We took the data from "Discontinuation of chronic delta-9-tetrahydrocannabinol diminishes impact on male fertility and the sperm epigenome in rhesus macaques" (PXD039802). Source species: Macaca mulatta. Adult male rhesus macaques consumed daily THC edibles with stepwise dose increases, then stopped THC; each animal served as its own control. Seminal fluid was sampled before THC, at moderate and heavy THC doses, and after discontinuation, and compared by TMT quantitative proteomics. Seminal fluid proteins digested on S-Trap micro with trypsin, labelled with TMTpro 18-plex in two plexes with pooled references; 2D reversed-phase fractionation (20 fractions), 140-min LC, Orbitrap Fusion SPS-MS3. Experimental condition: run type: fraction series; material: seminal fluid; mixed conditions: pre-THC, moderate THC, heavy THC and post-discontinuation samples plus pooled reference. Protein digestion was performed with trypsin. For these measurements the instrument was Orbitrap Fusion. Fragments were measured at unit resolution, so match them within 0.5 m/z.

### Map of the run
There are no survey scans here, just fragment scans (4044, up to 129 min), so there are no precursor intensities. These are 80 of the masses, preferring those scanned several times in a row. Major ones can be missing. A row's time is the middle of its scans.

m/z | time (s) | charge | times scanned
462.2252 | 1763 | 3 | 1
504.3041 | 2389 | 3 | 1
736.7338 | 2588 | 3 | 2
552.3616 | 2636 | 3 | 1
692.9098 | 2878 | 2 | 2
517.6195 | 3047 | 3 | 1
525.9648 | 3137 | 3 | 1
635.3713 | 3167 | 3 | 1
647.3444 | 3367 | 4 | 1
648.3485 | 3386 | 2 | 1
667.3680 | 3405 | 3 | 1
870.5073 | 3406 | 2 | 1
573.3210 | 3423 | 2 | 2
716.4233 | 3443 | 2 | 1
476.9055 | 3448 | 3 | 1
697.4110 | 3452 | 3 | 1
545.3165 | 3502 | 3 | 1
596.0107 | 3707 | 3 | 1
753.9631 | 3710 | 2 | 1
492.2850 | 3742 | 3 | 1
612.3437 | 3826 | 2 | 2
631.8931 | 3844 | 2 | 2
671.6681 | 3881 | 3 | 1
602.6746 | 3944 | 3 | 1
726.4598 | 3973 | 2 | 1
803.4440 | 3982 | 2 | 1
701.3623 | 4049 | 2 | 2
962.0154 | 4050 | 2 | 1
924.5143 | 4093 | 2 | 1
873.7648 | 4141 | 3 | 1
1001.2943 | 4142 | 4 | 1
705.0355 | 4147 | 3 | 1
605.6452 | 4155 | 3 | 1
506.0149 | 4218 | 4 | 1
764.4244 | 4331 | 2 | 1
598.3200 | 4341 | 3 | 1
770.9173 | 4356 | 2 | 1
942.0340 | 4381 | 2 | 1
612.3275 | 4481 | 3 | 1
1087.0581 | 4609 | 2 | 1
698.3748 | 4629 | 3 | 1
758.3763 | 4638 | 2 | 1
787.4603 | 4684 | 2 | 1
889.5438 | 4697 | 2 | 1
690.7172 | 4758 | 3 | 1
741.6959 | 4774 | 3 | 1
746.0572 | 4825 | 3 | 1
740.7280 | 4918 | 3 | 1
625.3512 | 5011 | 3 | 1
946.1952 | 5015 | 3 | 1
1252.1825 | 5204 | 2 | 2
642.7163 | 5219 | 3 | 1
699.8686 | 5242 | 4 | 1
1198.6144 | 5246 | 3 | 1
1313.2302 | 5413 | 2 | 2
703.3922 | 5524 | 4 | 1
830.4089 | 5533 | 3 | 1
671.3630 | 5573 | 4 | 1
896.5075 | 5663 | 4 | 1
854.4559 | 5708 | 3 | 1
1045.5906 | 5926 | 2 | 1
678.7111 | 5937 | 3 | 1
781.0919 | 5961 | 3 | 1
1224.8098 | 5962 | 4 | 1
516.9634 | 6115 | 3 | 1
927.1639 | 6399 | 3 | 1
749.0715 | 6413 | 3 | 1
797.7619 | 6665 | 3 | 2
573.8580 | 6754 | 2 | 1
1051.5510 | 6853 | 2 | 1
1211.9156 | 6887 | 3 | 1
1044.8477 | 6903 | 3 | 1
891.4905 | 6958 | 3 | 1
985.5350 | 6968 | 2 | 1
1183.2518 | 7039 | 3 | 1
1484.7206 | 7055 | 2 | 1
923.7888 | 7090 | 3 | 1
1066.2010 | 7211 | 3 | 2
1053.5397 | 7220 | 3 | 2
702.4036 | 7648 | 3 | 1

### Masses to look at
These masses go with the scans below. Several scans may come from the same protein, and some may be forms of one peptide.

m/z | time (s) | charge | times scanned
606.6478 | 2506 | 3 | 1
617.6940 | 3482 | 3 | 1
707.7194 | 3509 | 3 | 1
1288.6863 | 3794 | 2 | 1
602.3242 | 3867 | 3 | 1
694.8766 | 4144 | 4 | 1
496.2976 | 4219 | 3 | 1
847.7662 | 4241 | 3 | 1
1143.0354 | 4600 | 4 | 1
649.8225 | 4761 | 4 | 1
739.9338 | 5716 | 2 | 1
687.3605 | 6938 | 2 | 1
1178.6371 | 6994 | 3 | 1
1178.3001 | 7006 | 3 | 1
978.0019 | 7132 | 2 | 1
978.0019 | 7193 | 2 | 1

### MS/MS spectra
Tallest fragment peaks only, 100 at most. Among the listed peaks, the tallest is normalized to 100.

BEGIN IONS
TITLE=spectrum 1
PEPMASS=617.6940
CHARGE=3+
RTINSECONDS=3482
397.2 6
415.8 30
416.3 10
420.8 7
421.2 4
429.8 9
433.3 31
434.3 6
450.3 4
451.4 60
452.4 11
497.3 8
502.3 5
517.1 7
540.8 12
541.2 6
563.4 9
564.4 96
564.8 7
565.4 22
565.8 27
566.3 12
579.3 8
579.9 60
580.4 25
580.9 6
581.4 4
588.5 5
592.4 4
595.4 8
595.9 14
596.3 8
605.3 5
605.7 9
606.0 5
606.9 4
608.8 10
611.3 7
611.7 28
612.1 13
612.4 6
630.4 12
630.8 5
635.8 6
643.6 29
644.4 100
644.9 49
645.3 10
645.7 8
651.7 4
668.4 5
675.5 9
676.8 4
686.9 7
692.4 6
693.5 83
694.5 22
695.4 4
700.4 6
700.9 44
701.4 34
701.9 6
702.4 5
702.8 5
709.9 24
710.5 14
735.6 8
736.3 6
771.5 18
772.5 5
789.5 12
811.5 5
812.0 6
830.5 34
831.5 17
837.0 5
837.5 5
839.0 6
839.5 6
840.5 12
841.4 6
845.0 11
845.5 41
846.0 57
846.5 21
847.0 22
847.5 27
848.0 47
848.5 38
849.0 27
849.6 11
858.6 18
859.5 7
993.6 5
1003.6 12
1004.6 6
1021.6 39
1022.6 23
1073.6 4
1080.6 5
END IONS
Fragment ions:
b8^2: 644.4
y2: 564.4
y3: 693.5
b7^2: 579.9
y1: 451.4
b9^2: 700.9
b6: 1021.6
y4: 830.5
b1: 433.3
y4^2: 415.8
precursor-H2O^3: 611.7
y9^2: 709.9
b6 M+1: 1022.6
y3 M+1: 694.5
b4: 771.5
b5: 858.6
y4 M+1: 831.5
y6^2: 540.8
b5-H2O: 840.5
b6-H2O: 1003.6
y1 M+1: 452.4
y3-H2O: 675.5
b5^2: 429.8
y5^2: 497.3
b5 M+1: 859.5
b5-H2O M+1: 841.4
b6-H2O M+1: 1004.6
y6: 1080.6
b4 M+1: 772.5
y5: 993.6
Peptide matches:
#1 [TMTpro]-QPLQSYHELK[TMTpro] (99%)

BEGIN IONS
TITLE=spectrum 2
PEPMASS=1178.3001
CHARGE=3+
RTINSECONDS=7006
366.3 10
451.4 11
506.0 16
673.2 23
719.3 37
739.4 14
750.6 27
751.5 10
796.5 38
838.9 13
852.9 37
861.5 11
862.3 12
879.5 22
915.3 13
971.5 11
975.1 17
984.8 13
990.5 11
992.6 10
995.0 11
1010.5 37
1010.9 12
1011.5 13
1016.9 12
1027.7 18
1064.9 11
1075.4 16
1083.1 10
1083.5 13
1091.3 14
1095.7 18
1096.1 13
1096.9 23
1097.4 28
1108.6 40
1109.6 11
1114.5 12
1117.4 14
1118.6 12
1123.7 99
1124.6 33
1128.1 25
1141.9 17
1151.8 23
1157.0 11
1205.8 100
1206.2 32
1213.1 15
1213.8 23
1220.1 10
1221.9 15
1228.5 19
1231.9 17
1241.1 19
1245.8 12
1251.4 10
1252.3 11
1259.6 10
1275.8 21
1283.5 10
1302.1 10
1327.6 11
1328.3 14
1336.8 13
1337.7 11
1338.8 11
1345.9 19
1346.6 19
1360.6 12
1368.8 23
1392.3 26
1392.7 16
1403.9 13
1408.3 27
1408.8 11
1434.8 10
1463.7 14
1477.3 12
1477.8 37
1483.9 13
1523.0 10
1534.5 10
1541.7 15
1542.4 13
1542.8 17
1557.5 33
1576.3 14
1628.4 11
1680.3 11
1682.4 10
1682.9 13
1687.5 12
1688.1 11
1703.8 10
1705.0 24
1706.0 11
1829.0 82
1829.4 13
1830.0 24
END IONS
Fragment ions:
y19^2: 1205.8
b8: 1123.7
y13: 1829.0
y7: 1108.6
b13^2: 796.5
b4: 719.3
b14^2: 852.9
b7: 1010.5
b12: 1477.8
b8 M+1: 1124.6
y26^2: 1557.5
y4: 750.6
b23^2: 1392.3
b14: 1705.0
y9: 1368.8
y5: 879.5
a8: 1095.7
b16^2: 975.1
b7^2: 506.0
y8: 1221.9
b20^2: 1213.1
y10: 1483.9
y13^2: 915.3
b25^2: 1477.3
y14^2: 971.5
b14 M+1: 1706.0
y5-H2O: 861.5
y7 M+1: 1109.6
y1: 451.4
b19^2 or y18^2: 1157.0
b22^2: 1327.6
y4 M+1: 751.5
b18^2: 1083.1
Peptide matches:
#1 [TMTpro]-DGIEPGHIPGTVNIPFTDFLTQEGLEK[TMTpro] (99%)

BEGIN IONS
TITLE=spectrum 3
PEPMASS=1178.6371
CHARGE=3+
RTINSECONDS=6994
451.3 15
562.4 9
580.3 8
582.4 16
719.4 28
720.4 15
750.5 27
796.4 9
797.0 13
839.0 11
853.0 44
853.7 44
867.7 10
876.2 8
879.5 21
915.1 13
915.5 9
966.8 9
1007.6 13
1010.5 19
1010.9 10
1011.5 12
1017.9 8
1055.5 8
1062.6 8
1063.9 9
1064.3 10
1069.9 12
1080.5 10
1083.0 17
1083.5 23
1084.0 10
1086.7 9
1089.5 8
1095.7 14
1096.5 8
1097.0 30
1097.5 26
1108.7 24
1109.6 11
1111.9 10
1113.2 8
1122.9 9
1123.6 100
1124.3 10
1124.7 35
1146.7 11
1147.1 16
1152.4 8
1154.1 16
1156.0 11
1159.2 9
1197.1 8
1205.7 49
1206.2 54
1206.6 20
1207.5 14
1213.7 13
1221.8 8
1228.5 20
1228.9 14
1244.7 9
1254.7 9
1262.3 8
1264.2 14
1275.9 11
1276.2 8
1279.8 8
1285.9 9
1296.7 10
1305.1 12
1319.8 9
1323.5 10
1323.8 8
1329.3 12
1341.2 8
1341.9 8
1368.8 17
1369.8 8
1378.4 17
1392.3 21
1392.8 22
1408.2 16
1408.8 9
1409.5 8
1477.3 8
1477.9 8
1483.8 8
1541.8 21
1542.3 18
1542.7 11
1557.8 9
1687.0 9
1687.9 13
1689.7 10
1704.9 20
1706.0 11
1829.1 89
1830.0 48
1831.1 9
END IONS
Fragment ions:
b8: 1123.6
y13: 1829.1
y19^2: 1205.7
y13 M+1: 1830.0
b14^2: 853.0
b4: 719.4
y4: 750.5
y7: 1108.7
b23^2: 1392.3
y5: 879.5
b26^2: 1541.8
b14: 1704.9
b7: 1010.5
y9: 1368.8
b18^2: 1083.0
y23^2: 1408.2
b4 M+1: 720.4
y1: 451.3
b21^2: 1264.2
y6: 1007.6
y13^2: 915.1
y7 M+1: 1109.6
b14 M+1: 1706.0
b13^2: 796.4
y26^2: 1557.8
y10: 1483.8
y8: 1221.8
y2: 580.3
y20^2: 1262.3
b25^2: 1477.3
y9 M+1: 1369.8
Peptide matches:
#1 [TMTpro]-DGIEPGHIPGTVNIPFTDFLTQEGLEK[TMTpro] at M+1 (70%)
#2 [TMTpro]-DGIEPGHIPGTVN[Deamidated]IPFTDFLTQEGLEK[TMTpro] (10%)
#3 none of these (20%)

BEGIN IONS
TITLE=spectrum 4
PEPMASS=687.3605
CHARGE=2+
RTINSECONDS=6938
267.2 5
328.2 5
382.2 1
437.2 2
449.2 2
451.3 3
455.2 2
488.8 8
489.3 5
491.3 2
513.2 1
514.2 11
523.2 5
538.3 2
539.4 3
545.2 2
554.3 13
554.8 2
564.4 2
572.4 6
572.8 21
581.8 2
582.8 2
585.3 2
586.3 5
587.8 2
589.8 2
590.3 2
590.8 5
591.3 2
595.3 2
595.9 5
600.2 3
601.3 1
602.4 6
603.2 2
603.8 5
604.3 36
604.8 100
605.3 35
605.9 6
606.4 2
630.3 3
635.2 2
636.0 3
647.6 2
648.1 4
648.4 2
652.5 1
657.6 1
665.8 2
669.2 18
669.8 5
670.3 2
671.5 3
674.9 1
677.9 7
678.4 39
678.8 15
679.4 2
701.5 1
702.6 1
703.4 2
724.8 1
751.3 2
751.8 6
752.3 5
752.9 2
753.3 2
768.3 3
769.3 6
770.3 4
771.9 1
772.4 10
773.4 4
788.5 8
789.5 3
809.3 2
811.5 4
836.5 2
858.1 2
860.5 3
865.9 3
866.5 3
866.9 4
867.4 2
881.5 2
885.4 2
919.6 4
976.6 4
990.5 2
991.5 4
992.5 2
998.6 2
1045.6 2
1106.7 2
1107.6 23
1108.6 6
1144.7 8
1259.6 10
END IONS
Fragment ions:
precursor-H2O^2: 678.4
b8: 1107.6
y7: 772.4
b5: 788.5
b8 M+1: 1108.6
b3: 602.4
y2: 267.2
y5: 586.3
b2: 489.3
b6: 919.6
y7 M+1: 773.4
b7: 976.6
b5 M+1: 789.5
y8: 885.4
Peptide matches:
#1 [TMTpro]-ALIGEMGMTF (99%)

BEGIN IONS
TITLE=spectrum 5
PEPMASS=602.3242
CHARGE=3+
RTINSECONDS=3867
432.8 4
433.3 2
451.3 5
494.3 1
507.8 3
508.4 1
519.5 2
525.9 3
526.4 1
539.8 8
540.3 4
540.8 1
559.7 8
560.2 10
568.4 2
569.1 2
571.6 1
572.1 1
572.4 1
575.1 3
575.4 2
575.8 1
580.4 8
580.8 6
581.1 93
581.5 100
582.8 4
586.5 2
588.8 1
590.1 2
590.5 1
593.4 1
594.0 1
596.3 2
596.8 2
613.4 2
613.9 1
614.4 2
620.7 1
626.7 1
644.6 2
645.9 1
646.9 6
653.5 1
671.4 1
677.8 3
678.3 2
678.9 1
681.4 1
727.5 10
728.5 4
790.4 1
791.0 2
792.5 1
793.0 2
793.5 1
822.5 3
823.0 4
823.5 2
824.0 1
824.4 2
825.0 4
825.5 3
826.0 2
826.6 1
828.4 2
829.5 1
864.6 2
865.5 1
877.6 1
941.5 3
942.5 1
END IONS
Fragment ions:
y3: 727.5
b7^2: 539.8
y2: 580.4
y1: 451.3
y4^2: 432.8
y3 M+1: 728.5
b6: 941.5
y4: 864.6
b6 M+1: 942.5
y4 M+1: 865.5
Peptide matches:
#1 [TMTpro]-AM[Oxidation]SAM[Oxidation]IHFEK[TMTpro] (90%)

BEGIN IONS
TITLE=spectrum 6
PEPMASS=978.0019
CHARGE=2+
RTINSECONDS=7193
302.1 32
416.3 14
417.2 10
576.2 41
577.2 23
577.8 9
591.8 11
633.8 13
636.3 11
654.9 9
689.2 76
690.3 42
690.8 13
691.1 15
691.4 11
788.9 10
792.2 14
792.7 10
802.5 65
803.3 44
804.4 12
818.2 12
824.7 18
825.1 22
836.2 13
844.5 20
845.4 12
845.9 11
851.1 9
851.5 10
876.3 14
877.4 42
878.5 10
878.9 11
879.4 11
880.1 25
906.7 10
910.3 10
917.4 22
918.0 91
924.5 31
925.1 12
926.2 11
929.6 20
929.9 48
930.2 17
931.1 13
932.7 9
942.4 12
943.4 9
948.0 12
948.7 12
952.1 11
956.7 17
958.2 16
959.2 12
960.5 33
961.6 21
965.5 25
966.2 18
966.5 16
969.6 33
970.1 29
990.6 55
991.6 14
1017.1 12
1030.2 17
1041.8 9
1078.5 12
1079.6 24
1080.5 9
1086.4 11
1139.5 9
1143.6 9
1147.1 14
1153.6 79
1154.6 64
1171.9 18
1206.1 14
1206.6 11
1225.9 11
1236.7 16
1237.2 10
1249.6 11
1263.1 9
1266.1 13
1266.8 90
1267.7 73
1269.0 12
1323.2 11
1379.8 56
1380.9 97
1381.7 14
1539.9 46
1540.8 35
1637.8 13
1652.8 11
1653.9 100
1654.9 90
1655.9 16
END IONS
Fragment ions:
b11: 1653.9
b8: 1266.8
b11 M+1: 1654.9
b7: 1153.6
y5: 689.2
b8 M+1: 1267.7
y6: 802.5
b7 M+1: 1154.6
b9: 1379.8
b6: 990.6
b10: 1539.9
y6 M+1: 803.3
y5 M+1: 690.3
b5: 877.4
y4: 576.2
b10 M+1: 1540.8
y2: 302.1
y7: 965.5
y3: 416.3
b6 M+1: 991.6
y8: 1078.5
b8-NH3: 1249.6
b5 M+1: 878.5
Peptide matches:
#1 [TMTpro]-SEENILYLLC[Carbamidomethyl]NPW (99%)

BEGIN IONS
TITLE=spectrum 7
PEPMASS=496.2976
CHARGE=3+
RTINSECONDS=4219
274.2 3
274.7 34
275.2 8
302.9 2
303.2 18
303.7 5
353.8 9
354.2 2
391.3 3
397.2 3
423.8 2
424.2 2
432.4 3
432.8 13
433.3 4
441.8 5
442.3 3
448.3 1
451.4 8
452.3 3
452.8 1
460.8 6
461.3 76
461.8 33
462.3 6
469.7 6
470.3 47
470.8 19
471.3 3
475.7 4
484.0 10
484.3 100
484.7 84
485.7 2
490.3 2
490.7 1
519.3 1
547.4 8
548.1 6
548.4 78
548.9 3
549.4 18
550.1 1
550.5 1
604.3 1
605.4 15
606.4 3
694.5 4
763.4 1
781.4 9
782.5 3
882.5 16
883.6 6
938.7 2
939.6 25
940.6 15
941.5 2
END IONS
Fragment ions:
y2: 548.4
b6-H2O^2: 461.3
b6^2: 470.3
b6: 939.6
y3^2: 303.2
b5: 882.5
y3: 605.4
b5-H2O^2: 432.8
b4: 781.4
y4^2: 353.8
b2: 547.4
y1: 451.4
b5 M+1: 883.6
b5^2: 441.8
b3: 694.5
y3 M+1: 606.4
y1 M+1: 452.3
b4^2: 391.3
y5^2: 397.2
b4 M+1: 782.5
Peptide matches:
#1 [TMTpro]-LEFSTGPK[TMTpro] (99%)

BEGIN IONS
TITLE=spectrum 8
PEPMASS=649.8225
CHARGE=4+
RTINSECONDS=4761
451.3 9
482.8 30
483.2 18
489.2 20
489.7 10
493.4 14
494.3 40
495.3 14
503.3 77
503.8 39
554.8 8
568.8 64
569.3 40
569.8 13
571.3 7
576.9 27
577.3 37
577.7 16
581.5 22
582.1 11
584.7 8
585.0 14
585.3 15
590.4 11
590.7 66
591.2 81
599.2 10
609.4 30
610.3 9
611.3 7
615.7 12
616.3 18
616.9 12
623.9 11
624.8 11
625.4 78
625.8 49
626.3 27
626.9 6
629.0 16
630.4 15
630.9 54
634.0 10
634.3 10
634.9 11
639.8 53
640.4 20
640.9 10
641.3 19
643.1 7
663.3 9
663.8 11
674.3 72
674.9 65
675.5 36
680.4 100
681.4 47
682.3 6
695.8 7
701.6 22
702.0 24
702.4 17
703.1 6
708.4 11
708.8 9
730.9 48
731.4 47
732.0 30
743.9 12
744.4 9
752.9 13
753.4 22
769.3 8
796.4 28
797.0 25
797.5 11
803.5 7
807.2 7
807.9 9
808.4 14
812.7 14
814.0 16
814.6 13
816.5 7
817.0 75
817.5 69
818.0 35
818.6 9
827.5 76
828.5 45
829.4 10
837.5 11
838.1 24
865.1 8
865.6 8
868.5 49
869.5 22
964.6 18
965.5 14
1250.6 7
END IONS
Fragment ions:
y6: 680.4
b8^2: 625.4
b6^2: 503.3
y7: 827.5
b12^2: 817.0
y12^2: 674.3
b13^3: 590.7
b7^2: 568.8
b14^3: 639.8
y11^2: 625.8
b5: 868.5
y13^2: 730.9
y6 M+1: 681.4
y7 M+1: 828.5
y4: 494.3
y15^3: 577.3
y8^2: 482.8
y5: 609.4
y14^2: 796.4
b5 M+1: 869.5
b4: 753.4
y8: 964.6
y4 M+1: 495.3
y8 M+1: 965.5
b2: 493.4
b11^2: 752.9
b3: 590.4
y5 M+1: 610.3
y6-NH3 or b15^3: 663.3
y15^2: 865.1
y11: 1250.6
Peptide matches:
#1 [TMTpro]-TSPYDHMLPSAQHFADYVGR (99%)

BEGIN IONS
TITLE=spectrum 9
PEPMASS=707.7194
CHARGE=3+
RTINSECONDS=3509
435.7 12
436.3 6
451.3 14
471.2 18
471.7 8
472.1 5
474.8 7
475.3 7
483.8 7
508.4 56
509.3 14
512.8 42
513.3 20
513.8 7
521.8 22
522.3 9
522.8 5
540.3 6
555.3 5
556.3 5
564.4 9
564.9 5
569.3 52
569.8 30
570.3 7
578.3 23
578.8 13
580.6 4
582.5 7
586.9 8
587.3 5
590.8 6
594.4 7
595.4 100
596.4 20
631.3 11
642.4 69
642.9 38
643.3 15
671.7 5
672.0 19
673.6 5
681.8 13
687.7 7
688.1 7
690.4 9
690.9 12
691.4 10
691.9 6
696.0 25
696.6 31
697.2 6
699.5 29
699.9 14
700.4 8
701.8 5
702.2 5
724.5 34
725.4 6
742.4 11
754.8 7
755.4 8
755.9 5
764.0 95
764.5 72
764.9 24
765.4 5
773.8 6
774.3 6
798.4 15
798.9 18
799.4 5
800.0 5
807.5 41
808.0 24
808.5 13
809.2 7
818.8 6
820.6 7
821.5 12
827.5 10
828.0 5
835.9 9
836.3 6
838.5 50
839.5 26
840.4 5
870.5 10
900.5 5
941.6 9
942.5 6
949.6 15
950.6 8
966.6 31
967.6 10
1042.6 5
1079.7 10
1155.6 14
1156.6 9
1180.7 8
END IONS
Fragment ions:
y3: 595.4
b10^2: 764.0
b8^2: 642.4
y2: 508.4
b7-H2O^2: 569.3
y5: 838.5
b6-H2O^2: 512.8
b11^2: 807.5
y4: 724.5
y6: 966.6
b9^2: 699.5
y5 M+1: 839.5
b7^2 or y3-NH3: 578.3
b6^2: 521.8
y3 M+1: 596.4
b11-H2O^2: 798.4
y2 M+1: 509.3
b7: 1155.6
y1: 451.3
b4^2: 435.7
y5-NH3: 821.5
b3: 742.4
y6 M+1: 967.6
b4: 870.5
y7: 1079.7
b7 M+1: 1156.6
y10^2 or b9-H2O^2: 690.4
b5: 941.6
b12^2: 835.9
y8: 1180.7
y6^2: 483.8
b5 M+1: 942.5
y8^2: 590.8
b6: 1042.6
Peptide matches:
#1 [TMTpro]-HNWQATLQNESGK[TMTpro] (99%)

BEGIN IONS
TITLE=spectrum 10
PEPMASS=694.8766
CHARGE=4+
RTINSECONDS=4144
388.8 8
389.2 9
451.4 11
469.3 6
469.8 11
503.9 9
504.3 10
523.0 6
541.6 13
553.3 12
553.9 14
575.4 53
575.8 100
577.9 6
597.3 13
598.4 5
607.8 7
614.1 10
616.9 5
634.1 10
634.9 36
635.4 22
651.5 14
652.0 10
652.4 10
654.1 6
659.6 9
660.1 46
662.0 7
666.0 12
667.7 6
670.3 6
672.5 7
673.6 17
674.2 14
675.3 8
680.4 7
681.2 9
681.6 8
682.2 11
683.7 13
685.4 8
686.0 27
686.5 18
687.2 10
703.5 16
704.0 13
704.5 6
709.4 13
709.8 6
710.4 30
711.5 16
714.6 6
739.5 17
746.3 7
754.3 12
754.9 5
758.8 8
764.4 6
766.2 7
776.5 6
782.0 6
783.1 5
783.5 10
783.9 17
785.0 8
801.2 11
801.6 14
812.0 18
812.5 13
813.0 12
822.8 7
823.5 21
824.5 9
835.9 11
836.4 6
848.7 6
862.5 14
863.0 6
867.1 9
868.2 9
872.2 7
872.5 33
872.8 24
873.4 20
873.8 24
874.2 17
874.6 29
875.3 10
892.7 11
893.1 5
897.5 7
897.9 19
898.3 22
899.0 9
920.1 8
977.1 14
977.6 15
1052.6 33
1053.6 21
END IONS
Fragment ions:
y13^3: 575.8
y9^2: 634.9
b6: 1052.6
b3: 710.4
b9^2: 686.0
b4: 823.5
b6 M+1: 1053.6
y12^2: 812.0
y10^2: 703.5
b3 M+1: 711.5
y3: 651.5
y13^2: 862.5
y15^2: 977.1
b2: 597.3
b10^2: 754.3
y1: 451.4
b11^2: 835.9
y11^2: 783.5
b4 M+1: 824.5
y14^2: 920.1
b2 M+1: 598.4
Peptide matches:
#1 [TMTpro]-EYILNDTGC[Carbamidomethyl]HYVGAARSIK[TMTpro] at M+1 (98%)

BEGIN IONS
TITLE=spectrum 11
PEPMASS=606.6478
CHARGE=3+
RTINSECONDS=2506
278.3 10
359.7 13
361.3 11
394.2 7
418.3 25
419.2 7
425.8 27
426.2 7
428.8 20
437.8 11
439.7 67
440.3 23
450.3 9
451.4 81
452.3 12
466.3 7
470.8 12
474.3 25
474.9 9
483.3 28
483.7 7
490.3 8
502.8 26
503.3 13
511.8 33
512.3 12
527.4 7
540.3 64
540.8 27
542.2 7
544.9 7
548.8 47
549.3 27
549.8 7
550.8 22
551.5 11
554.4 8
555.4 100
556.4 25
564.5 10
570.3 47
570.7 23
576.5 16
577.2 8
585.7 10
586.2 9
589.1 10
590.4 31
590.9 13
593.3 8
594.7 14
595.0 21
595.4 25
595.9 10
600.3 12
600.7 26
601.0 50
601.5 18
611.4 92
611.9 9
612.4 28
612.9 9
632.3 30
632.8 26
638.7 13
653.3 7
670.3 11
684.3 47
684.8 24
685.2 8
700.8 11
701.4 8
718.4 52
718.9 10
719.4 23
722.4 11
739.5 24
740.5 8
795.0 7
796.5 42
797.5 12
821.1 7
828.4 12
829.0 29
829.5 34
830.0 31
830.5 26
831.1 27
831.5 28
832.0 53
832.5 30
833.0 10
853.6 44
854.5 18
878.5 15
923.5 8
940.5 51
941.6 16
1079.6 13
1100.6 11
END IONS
Fragment ions:
b2: 555.4
y2: 611.4
y1: 451.4
b4^2: 439.7
b7^2: 540.3
b3: 718.4
y6: 940.5
precursor-H2O^3: 601.0
b9^2: 684.3
y5: 853.6
y4: 796.5
b6^2: 511.8
y8^2: 632.3
b5^2: 483.3
b2 M+1: 556.4
b1: 418.3
y3: 739.5
y7^2: 550.8
y5 M+1: 854.5
y6 M+1: 941.6
b4: 878.5
b7: 1079.6
y1 M+1: 452.3
y4 M+1: 797.5
y6^2: 470.8
y3-NH3: 722.4
y7: 1100.6
y9^2: 700.8
b2^2: 278.3
y3 M+1: 740.5
y2-H2O: 593.3
y6-NH3: 923.5
b1 M+1: 419.2
a2: 527.4
Peptide matches:
#1 [TMTpro]-IHYC[Carbamidomethyl]SGGQC[Carbamidomethyl]K[TMTpro] (99%)

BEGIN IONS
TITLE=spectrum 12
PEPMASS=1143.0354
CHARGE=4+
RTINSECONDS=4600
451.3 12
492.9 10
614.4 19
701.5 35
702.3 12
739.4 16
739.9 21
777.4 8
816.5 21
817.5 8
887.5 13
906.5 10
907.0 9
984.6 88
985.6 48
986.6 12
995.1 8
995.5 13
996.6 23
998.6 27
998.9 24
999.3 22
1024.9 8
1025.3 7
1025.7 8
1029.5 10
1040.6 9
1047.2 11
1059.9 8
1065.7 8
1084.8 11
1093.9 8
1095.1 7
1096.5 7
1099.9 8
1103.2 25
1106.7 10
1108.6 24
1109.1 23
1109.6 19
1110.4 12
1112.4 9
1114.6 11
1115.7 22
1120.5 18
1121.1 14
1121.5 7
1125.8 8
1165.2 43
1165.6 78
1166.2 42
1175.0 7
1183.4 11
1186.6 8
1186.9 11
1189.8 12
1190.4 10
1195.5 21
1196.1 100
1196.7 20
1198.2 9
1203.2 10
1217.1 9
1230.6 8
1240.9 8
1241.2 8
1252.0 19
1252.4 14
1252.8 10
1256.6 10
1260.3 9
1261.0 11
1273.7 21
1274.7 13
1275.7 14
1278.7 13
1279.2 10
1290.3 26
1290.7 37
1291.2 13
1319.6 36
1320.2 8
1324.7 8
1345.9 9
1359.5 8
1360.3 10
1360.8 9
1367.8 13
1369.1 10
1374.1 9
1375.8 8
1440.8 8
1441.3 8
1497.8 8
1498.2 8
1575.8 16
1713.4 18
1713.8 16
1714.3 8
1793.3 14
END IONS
Fragment ions:
b25^3: 1196.1
y6: 984.6
b14^2: 1165.6
y6 M+1: 985.6
b28^3: 1290.7
b29^3: 1319.6
y3: 701.5
b13^2: 1109.1
y4: 816.5
y8: 1273.7
y2: 614.4
b24^2: 1713.4
y17^2: 1120.5
y12: 1575.8
b25^2: 1793.3
y8 M+1: 1274.7
y5: 887.5
y1: 451.3
y3 M+1: 702.3
b21^3: 1047.2
y6^2: 492.9
b17^2: 1360.3
y8-NH3: 1256.6
y4 M+1: 817.5
b19^2: 1497.8
Peptide matches:
#1 [TMTpro]-K[TMTpro]GFLC[Carbamidomethyl]RPTQ[Deamidated]DEC[Carbamidomethyl]DLPEYC[Carbamidomethyl]DGSSAEC[Carbamidomethyl]PADSYK[TMTpro] (70%)
#2 [TMTpro]-K[TMTpro]GFLC[Carbamidomethyl]R[Deamidated]PTQDEC[Carbamidomethyl]DLPEYC[Carbamidomethyl]DGSSAEC[Carbamidomethyl]PADSYK[TMTpro] (10%)
#3 none of these (20%)

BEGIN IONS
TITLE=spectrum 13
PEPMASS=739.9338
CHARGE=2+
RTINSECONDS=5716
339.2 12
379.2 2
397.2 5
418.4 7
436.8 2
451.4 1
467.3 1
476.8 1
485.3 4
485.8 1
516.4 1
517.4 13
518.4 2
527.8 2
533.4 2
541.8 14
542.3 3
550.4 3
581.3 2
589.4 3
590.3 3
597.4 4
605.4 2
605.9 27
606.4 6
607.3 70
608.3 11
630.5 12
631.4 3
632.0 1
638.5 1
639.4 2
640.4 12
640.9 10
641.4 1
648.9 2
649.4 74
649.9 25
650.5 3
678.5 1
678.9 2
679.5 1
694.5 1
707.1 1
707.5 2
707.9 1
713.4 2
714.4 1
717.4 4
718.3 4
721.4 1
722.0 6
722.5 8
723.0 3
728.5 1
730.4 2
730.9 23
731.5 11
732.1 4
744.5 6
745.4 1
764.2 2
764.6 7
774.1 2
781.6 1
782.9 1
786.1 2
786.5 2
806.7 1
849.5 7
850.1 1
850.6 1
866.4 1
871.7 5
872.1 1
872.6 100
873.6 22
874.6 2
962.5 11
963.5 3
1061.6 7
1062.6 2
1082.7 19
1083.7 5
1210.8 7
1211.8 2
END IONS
Fragment ions:
b5: 872.6
y5: 607.3
precursor-H2O^2: 730.9
b5 M+1: 873.6
b7: 1082.7
b2: 517.4
b3: 630.5
y5 M+1: 608.3
y8: 962.5
b1: 418.4
y7: 849.5
b8: 1210.8
y9: 1061.6
b4: 744.5
y3: 397.2
b7 M+1: 1083.7
y6-NH3: 718.3
y6-H2O: 717.4
y5-NH3: 590.3
y8 M+1: 963.5
y5-H2O: 589.4
b3 M+1: 631.4
y3-H2O: 379.2
b2 M+1: 518.4
b8 M+1: 1211.8
y9 M+1: 1062.6
b4 M+1: 745.4
Peptide matches:
#1 [TMTpro]-LVLNQPLQSY (99%)

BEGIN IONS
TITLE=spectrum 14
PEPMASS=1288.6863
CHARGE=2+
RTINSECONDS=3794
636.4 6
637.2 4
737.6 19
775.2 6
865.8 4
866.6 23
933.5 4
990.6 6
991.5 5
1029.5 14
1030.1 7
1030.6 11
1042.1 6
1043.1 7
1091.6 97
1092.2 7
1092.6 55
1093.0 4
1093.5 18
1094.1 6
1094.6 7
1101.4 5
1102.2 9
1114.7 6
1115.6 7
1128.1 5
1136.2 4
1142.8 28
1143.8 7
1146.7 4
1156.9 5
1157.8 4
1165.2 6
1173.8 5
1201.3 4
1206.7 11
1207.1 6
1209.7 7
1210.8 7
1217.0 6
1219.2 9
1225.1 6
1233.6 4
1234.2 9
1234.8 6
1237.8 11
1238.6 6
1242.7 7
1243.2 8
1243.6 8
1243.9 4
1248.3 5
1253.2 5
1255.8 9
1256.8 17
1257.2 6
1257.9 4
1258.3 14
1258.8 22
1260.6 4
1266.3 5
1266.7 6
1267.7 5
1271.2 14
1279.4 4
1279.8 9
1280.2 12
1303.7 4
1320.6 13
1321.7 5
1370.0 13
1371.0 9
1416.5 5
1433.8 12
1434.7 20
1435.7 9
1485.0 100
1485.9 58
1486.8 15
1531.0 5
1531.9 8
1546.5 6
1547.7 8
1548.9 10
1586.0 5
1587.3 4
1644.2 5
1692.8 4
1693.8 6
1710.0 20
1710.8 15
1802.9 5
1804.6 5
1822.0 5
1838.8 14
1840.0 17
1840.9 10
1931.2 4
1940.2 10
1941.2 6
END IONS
Fragment ions:
b7: 1485.0
y10: 1091.6
b7 M+1: 1485.9
b4: 1142.8
b2: 866.6
y15: 1710.0
b1: 737.6
y16 M+1: 1840.0
y16: 1838.8
y12: 1320.6
b6: 1370.0
y13: 1433.8
b5-H2O: 1237.8
y11: 1206.7
b11: 1940.2
b6 M+1: 1371.0
b5: 1255.8
b4 M+1: 1143.8
y6: 636.4
b11 M+1: 1941.2
b5-H2O M+1: 1238.6
y9: 990.6
b8: 1586.0
b10: 1802.9
y12 M+1: 1321.7
y12-NH3: 1303.7
precursor-H2O^2: 1279.4
y8: 933.5
y15-NH3: 1692.8
Peptide matches:
#1 [TMTpro]-K[TMTpro]EYILNDTGC[Carbamidomethyl]HYVGAAR at M+1 (99%)

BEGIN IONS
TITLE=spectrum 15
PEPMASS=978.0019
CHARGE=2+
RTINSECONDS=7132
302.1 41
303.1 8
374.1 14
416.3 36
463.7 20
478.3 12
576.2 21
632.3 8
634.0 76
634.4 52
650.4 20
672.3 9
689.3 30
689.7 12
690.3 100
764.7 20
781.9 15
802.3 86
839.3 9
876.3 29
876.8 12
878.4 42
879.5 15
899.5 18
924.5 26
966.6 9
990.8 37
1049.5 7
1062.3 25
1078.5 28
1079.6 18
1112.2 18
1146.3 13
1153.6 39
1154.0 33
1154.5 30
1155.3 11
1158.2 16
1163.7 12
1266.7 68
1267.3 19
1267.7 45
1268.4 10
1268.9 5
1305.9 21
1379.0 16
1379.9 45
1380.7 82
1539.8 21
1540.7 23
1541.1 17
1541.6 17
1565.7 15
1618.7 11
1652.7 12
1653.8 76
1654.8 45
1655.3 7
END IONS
The same precursor as scan 6. Shared peaks include scan 6's b10, b11, y2, y3, y4, y5, y6 and y8.
Fragment ions:
y6: 802.3
b11: 1653.8
b8: 1266.7
b9: 1379.9
b11 M+1: 1654.8
y2: 302.1
b7: 1153.6
b6: 990.8
y3: 416.3
y5: 689.3
y8: 1078.5
b10 M+1: 1540.7
b10: 1539.8
y10: 1305.9
y4: 576.2
b3: 650.4
y8 M+1: 1079.6
y5-NH3: 672.3
b3-H2O: 632.3
Peptide matches:
#1 [TMTpro]-SEENILYLLC[Carbamidomethyl]NPW (99%)

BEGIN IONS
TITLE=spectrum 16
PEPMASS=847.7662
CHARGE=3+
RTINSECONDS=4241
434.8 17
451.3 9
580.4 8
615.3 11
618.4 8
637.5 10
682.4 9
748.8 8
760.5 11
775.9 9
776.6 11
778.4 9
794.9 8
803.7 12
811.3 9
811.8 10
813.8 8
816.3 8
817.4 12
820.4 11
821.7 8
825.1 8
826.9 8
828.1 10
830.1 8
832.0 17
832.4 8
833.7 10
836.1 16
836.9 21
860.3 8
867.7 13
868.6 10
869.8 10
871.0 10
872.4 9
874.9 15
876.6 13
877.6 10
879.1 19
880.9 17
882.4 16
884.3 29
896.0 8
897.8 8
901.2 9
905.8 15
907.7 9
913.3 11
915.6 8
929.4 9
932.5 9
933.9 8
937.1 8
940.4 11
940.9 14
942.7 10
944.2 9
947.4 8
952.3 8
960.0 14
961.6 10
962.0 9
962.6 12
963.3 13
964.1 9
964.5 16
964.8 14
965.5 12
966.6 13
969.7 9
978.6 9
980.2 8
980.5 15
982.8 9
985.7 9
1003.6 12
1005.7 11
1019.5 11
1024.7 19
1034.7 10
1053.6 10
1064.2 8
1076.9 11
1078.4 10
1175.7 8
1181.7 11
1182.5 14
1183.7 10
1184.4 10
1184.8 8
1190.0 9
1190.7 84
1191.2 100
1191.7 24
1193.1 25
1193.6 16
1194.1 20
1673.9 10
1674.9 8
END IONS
Fragment ions:
y11^2: 832.0
y12^2: 882.4
y13^2: 962.6
b4-H2O: 760.5
b13^2: 1053.6
b12: 1673.9
b15^2: 1184.4
b4: 778.4
b3: 618.4
b12 M+1: 1674.9
Peptide matches:
#1 [TMTpro]-SIIC[Carbamidomethyl]TSC[Carbamidomethyl]GEFVDK[TMTpro]TC[Carbamidomethyl]R (90%)

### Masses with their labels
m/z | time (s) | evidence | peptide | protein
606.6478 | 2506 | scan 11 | [TMTpro]-IHYC[Carbamidomethyl]SGGQC[Carbamidomethyl]K[TMTpro] | ADAM1
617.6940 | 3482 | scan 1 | [TMTpro]-QPLQSYHELK[TMTpro] | TGM4
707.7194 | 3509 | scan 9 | [TMTpro]-HNWQATLQNESGK[TMTpro] | TGM4
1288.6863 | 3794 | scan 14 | [TMTpro]-K[TMTpro]EYILNDTGC[Carbamidomethyl]HYVGAAR at M+1 | TGM4
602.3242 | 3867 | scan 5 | [TMTpro]-AM[Oxidation]SAM[Oxidation]IHFEK[TMTpro] | TGM4
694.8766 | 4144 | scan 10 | [TMTpro]-EYILNDTGC[Carbamidomethyl]HYVGAARSIK[TMTpro] at M+1 | TGM4
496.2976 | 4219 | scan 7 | [TMTpro]-LEFSTGPK[TMTpro] | TGM4
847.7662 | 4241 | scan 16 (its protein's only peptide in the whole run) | [TMTpro]-SIIC[Carbamidomethyl]TSC[Carbamidomethyl]GEFVDK[TMTpro]TC[Carbamidomethyl]R | UPAR/Ly6 domain-containing protein (A0A5F8AFE9) (rests on one peptide)
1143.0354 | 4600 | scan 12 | [TMTpro]-K[TMTpro]GFLC[Carbamidomethyl]RPTQ[Deamidated]DEC[Carbamidomethyl]DLPEYC[Carbamidomethyl]DGSSAEC[Carbamidomethyl]PADSYK[TMTpro] (uncertain) | ADAM1, if the peptide is right
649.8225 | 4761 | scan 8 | [TMTpro]-TSPYDHMLPSAQHFADYVGR | Sulfurtransferase (A0A8J8Y7I2)
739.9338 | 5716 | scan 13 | [TMTpro]-LVLNQPLQSY | TGM4
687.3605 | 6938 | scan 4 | [TMTpro]-ALIGEMGMTF | GNS
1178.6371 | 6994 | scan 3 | [TMTpro]-DGIEPGHIPGTVNIPFTDFLTQEGLEK[TMTpro] at M+1 (uncertain) | Sulfurtransferase (A0A8J8Y7I2)
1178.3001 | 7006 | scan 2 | [TMTpro]-DGIEPGHIPGTVNIPFTDFLTQEGLEK[TMTpro] | Sulfurtransferase (A0A8J8Y7I2)
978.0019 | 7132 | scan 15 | [TMTpro]-SEENILYLLC[Carbamidomethyl]NPW | TGM4
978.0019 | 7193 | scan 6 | [TMTpro]-SEENILYLLC[Carbamidomethyl]NPW | TGM4

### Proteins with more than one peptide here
- Scans 1, 5, 6, 7, 9, 10, 13, 14 and 15: 8 peptides of Protein-glutamine gamma-glutamyltransferase 4 (TGM4, A0A5F8AHV0). These scans cover residues 46-67, 87-99, 129-141, 156-175 and 215-224 of its 684 residues.
- Scans 2, 3 and 8: 2 peptides of Sulfurtransferase (EGK_03005, A0A8J8Y7I2). These scans cover residues 69-88 and 198-224 of its 297 residues.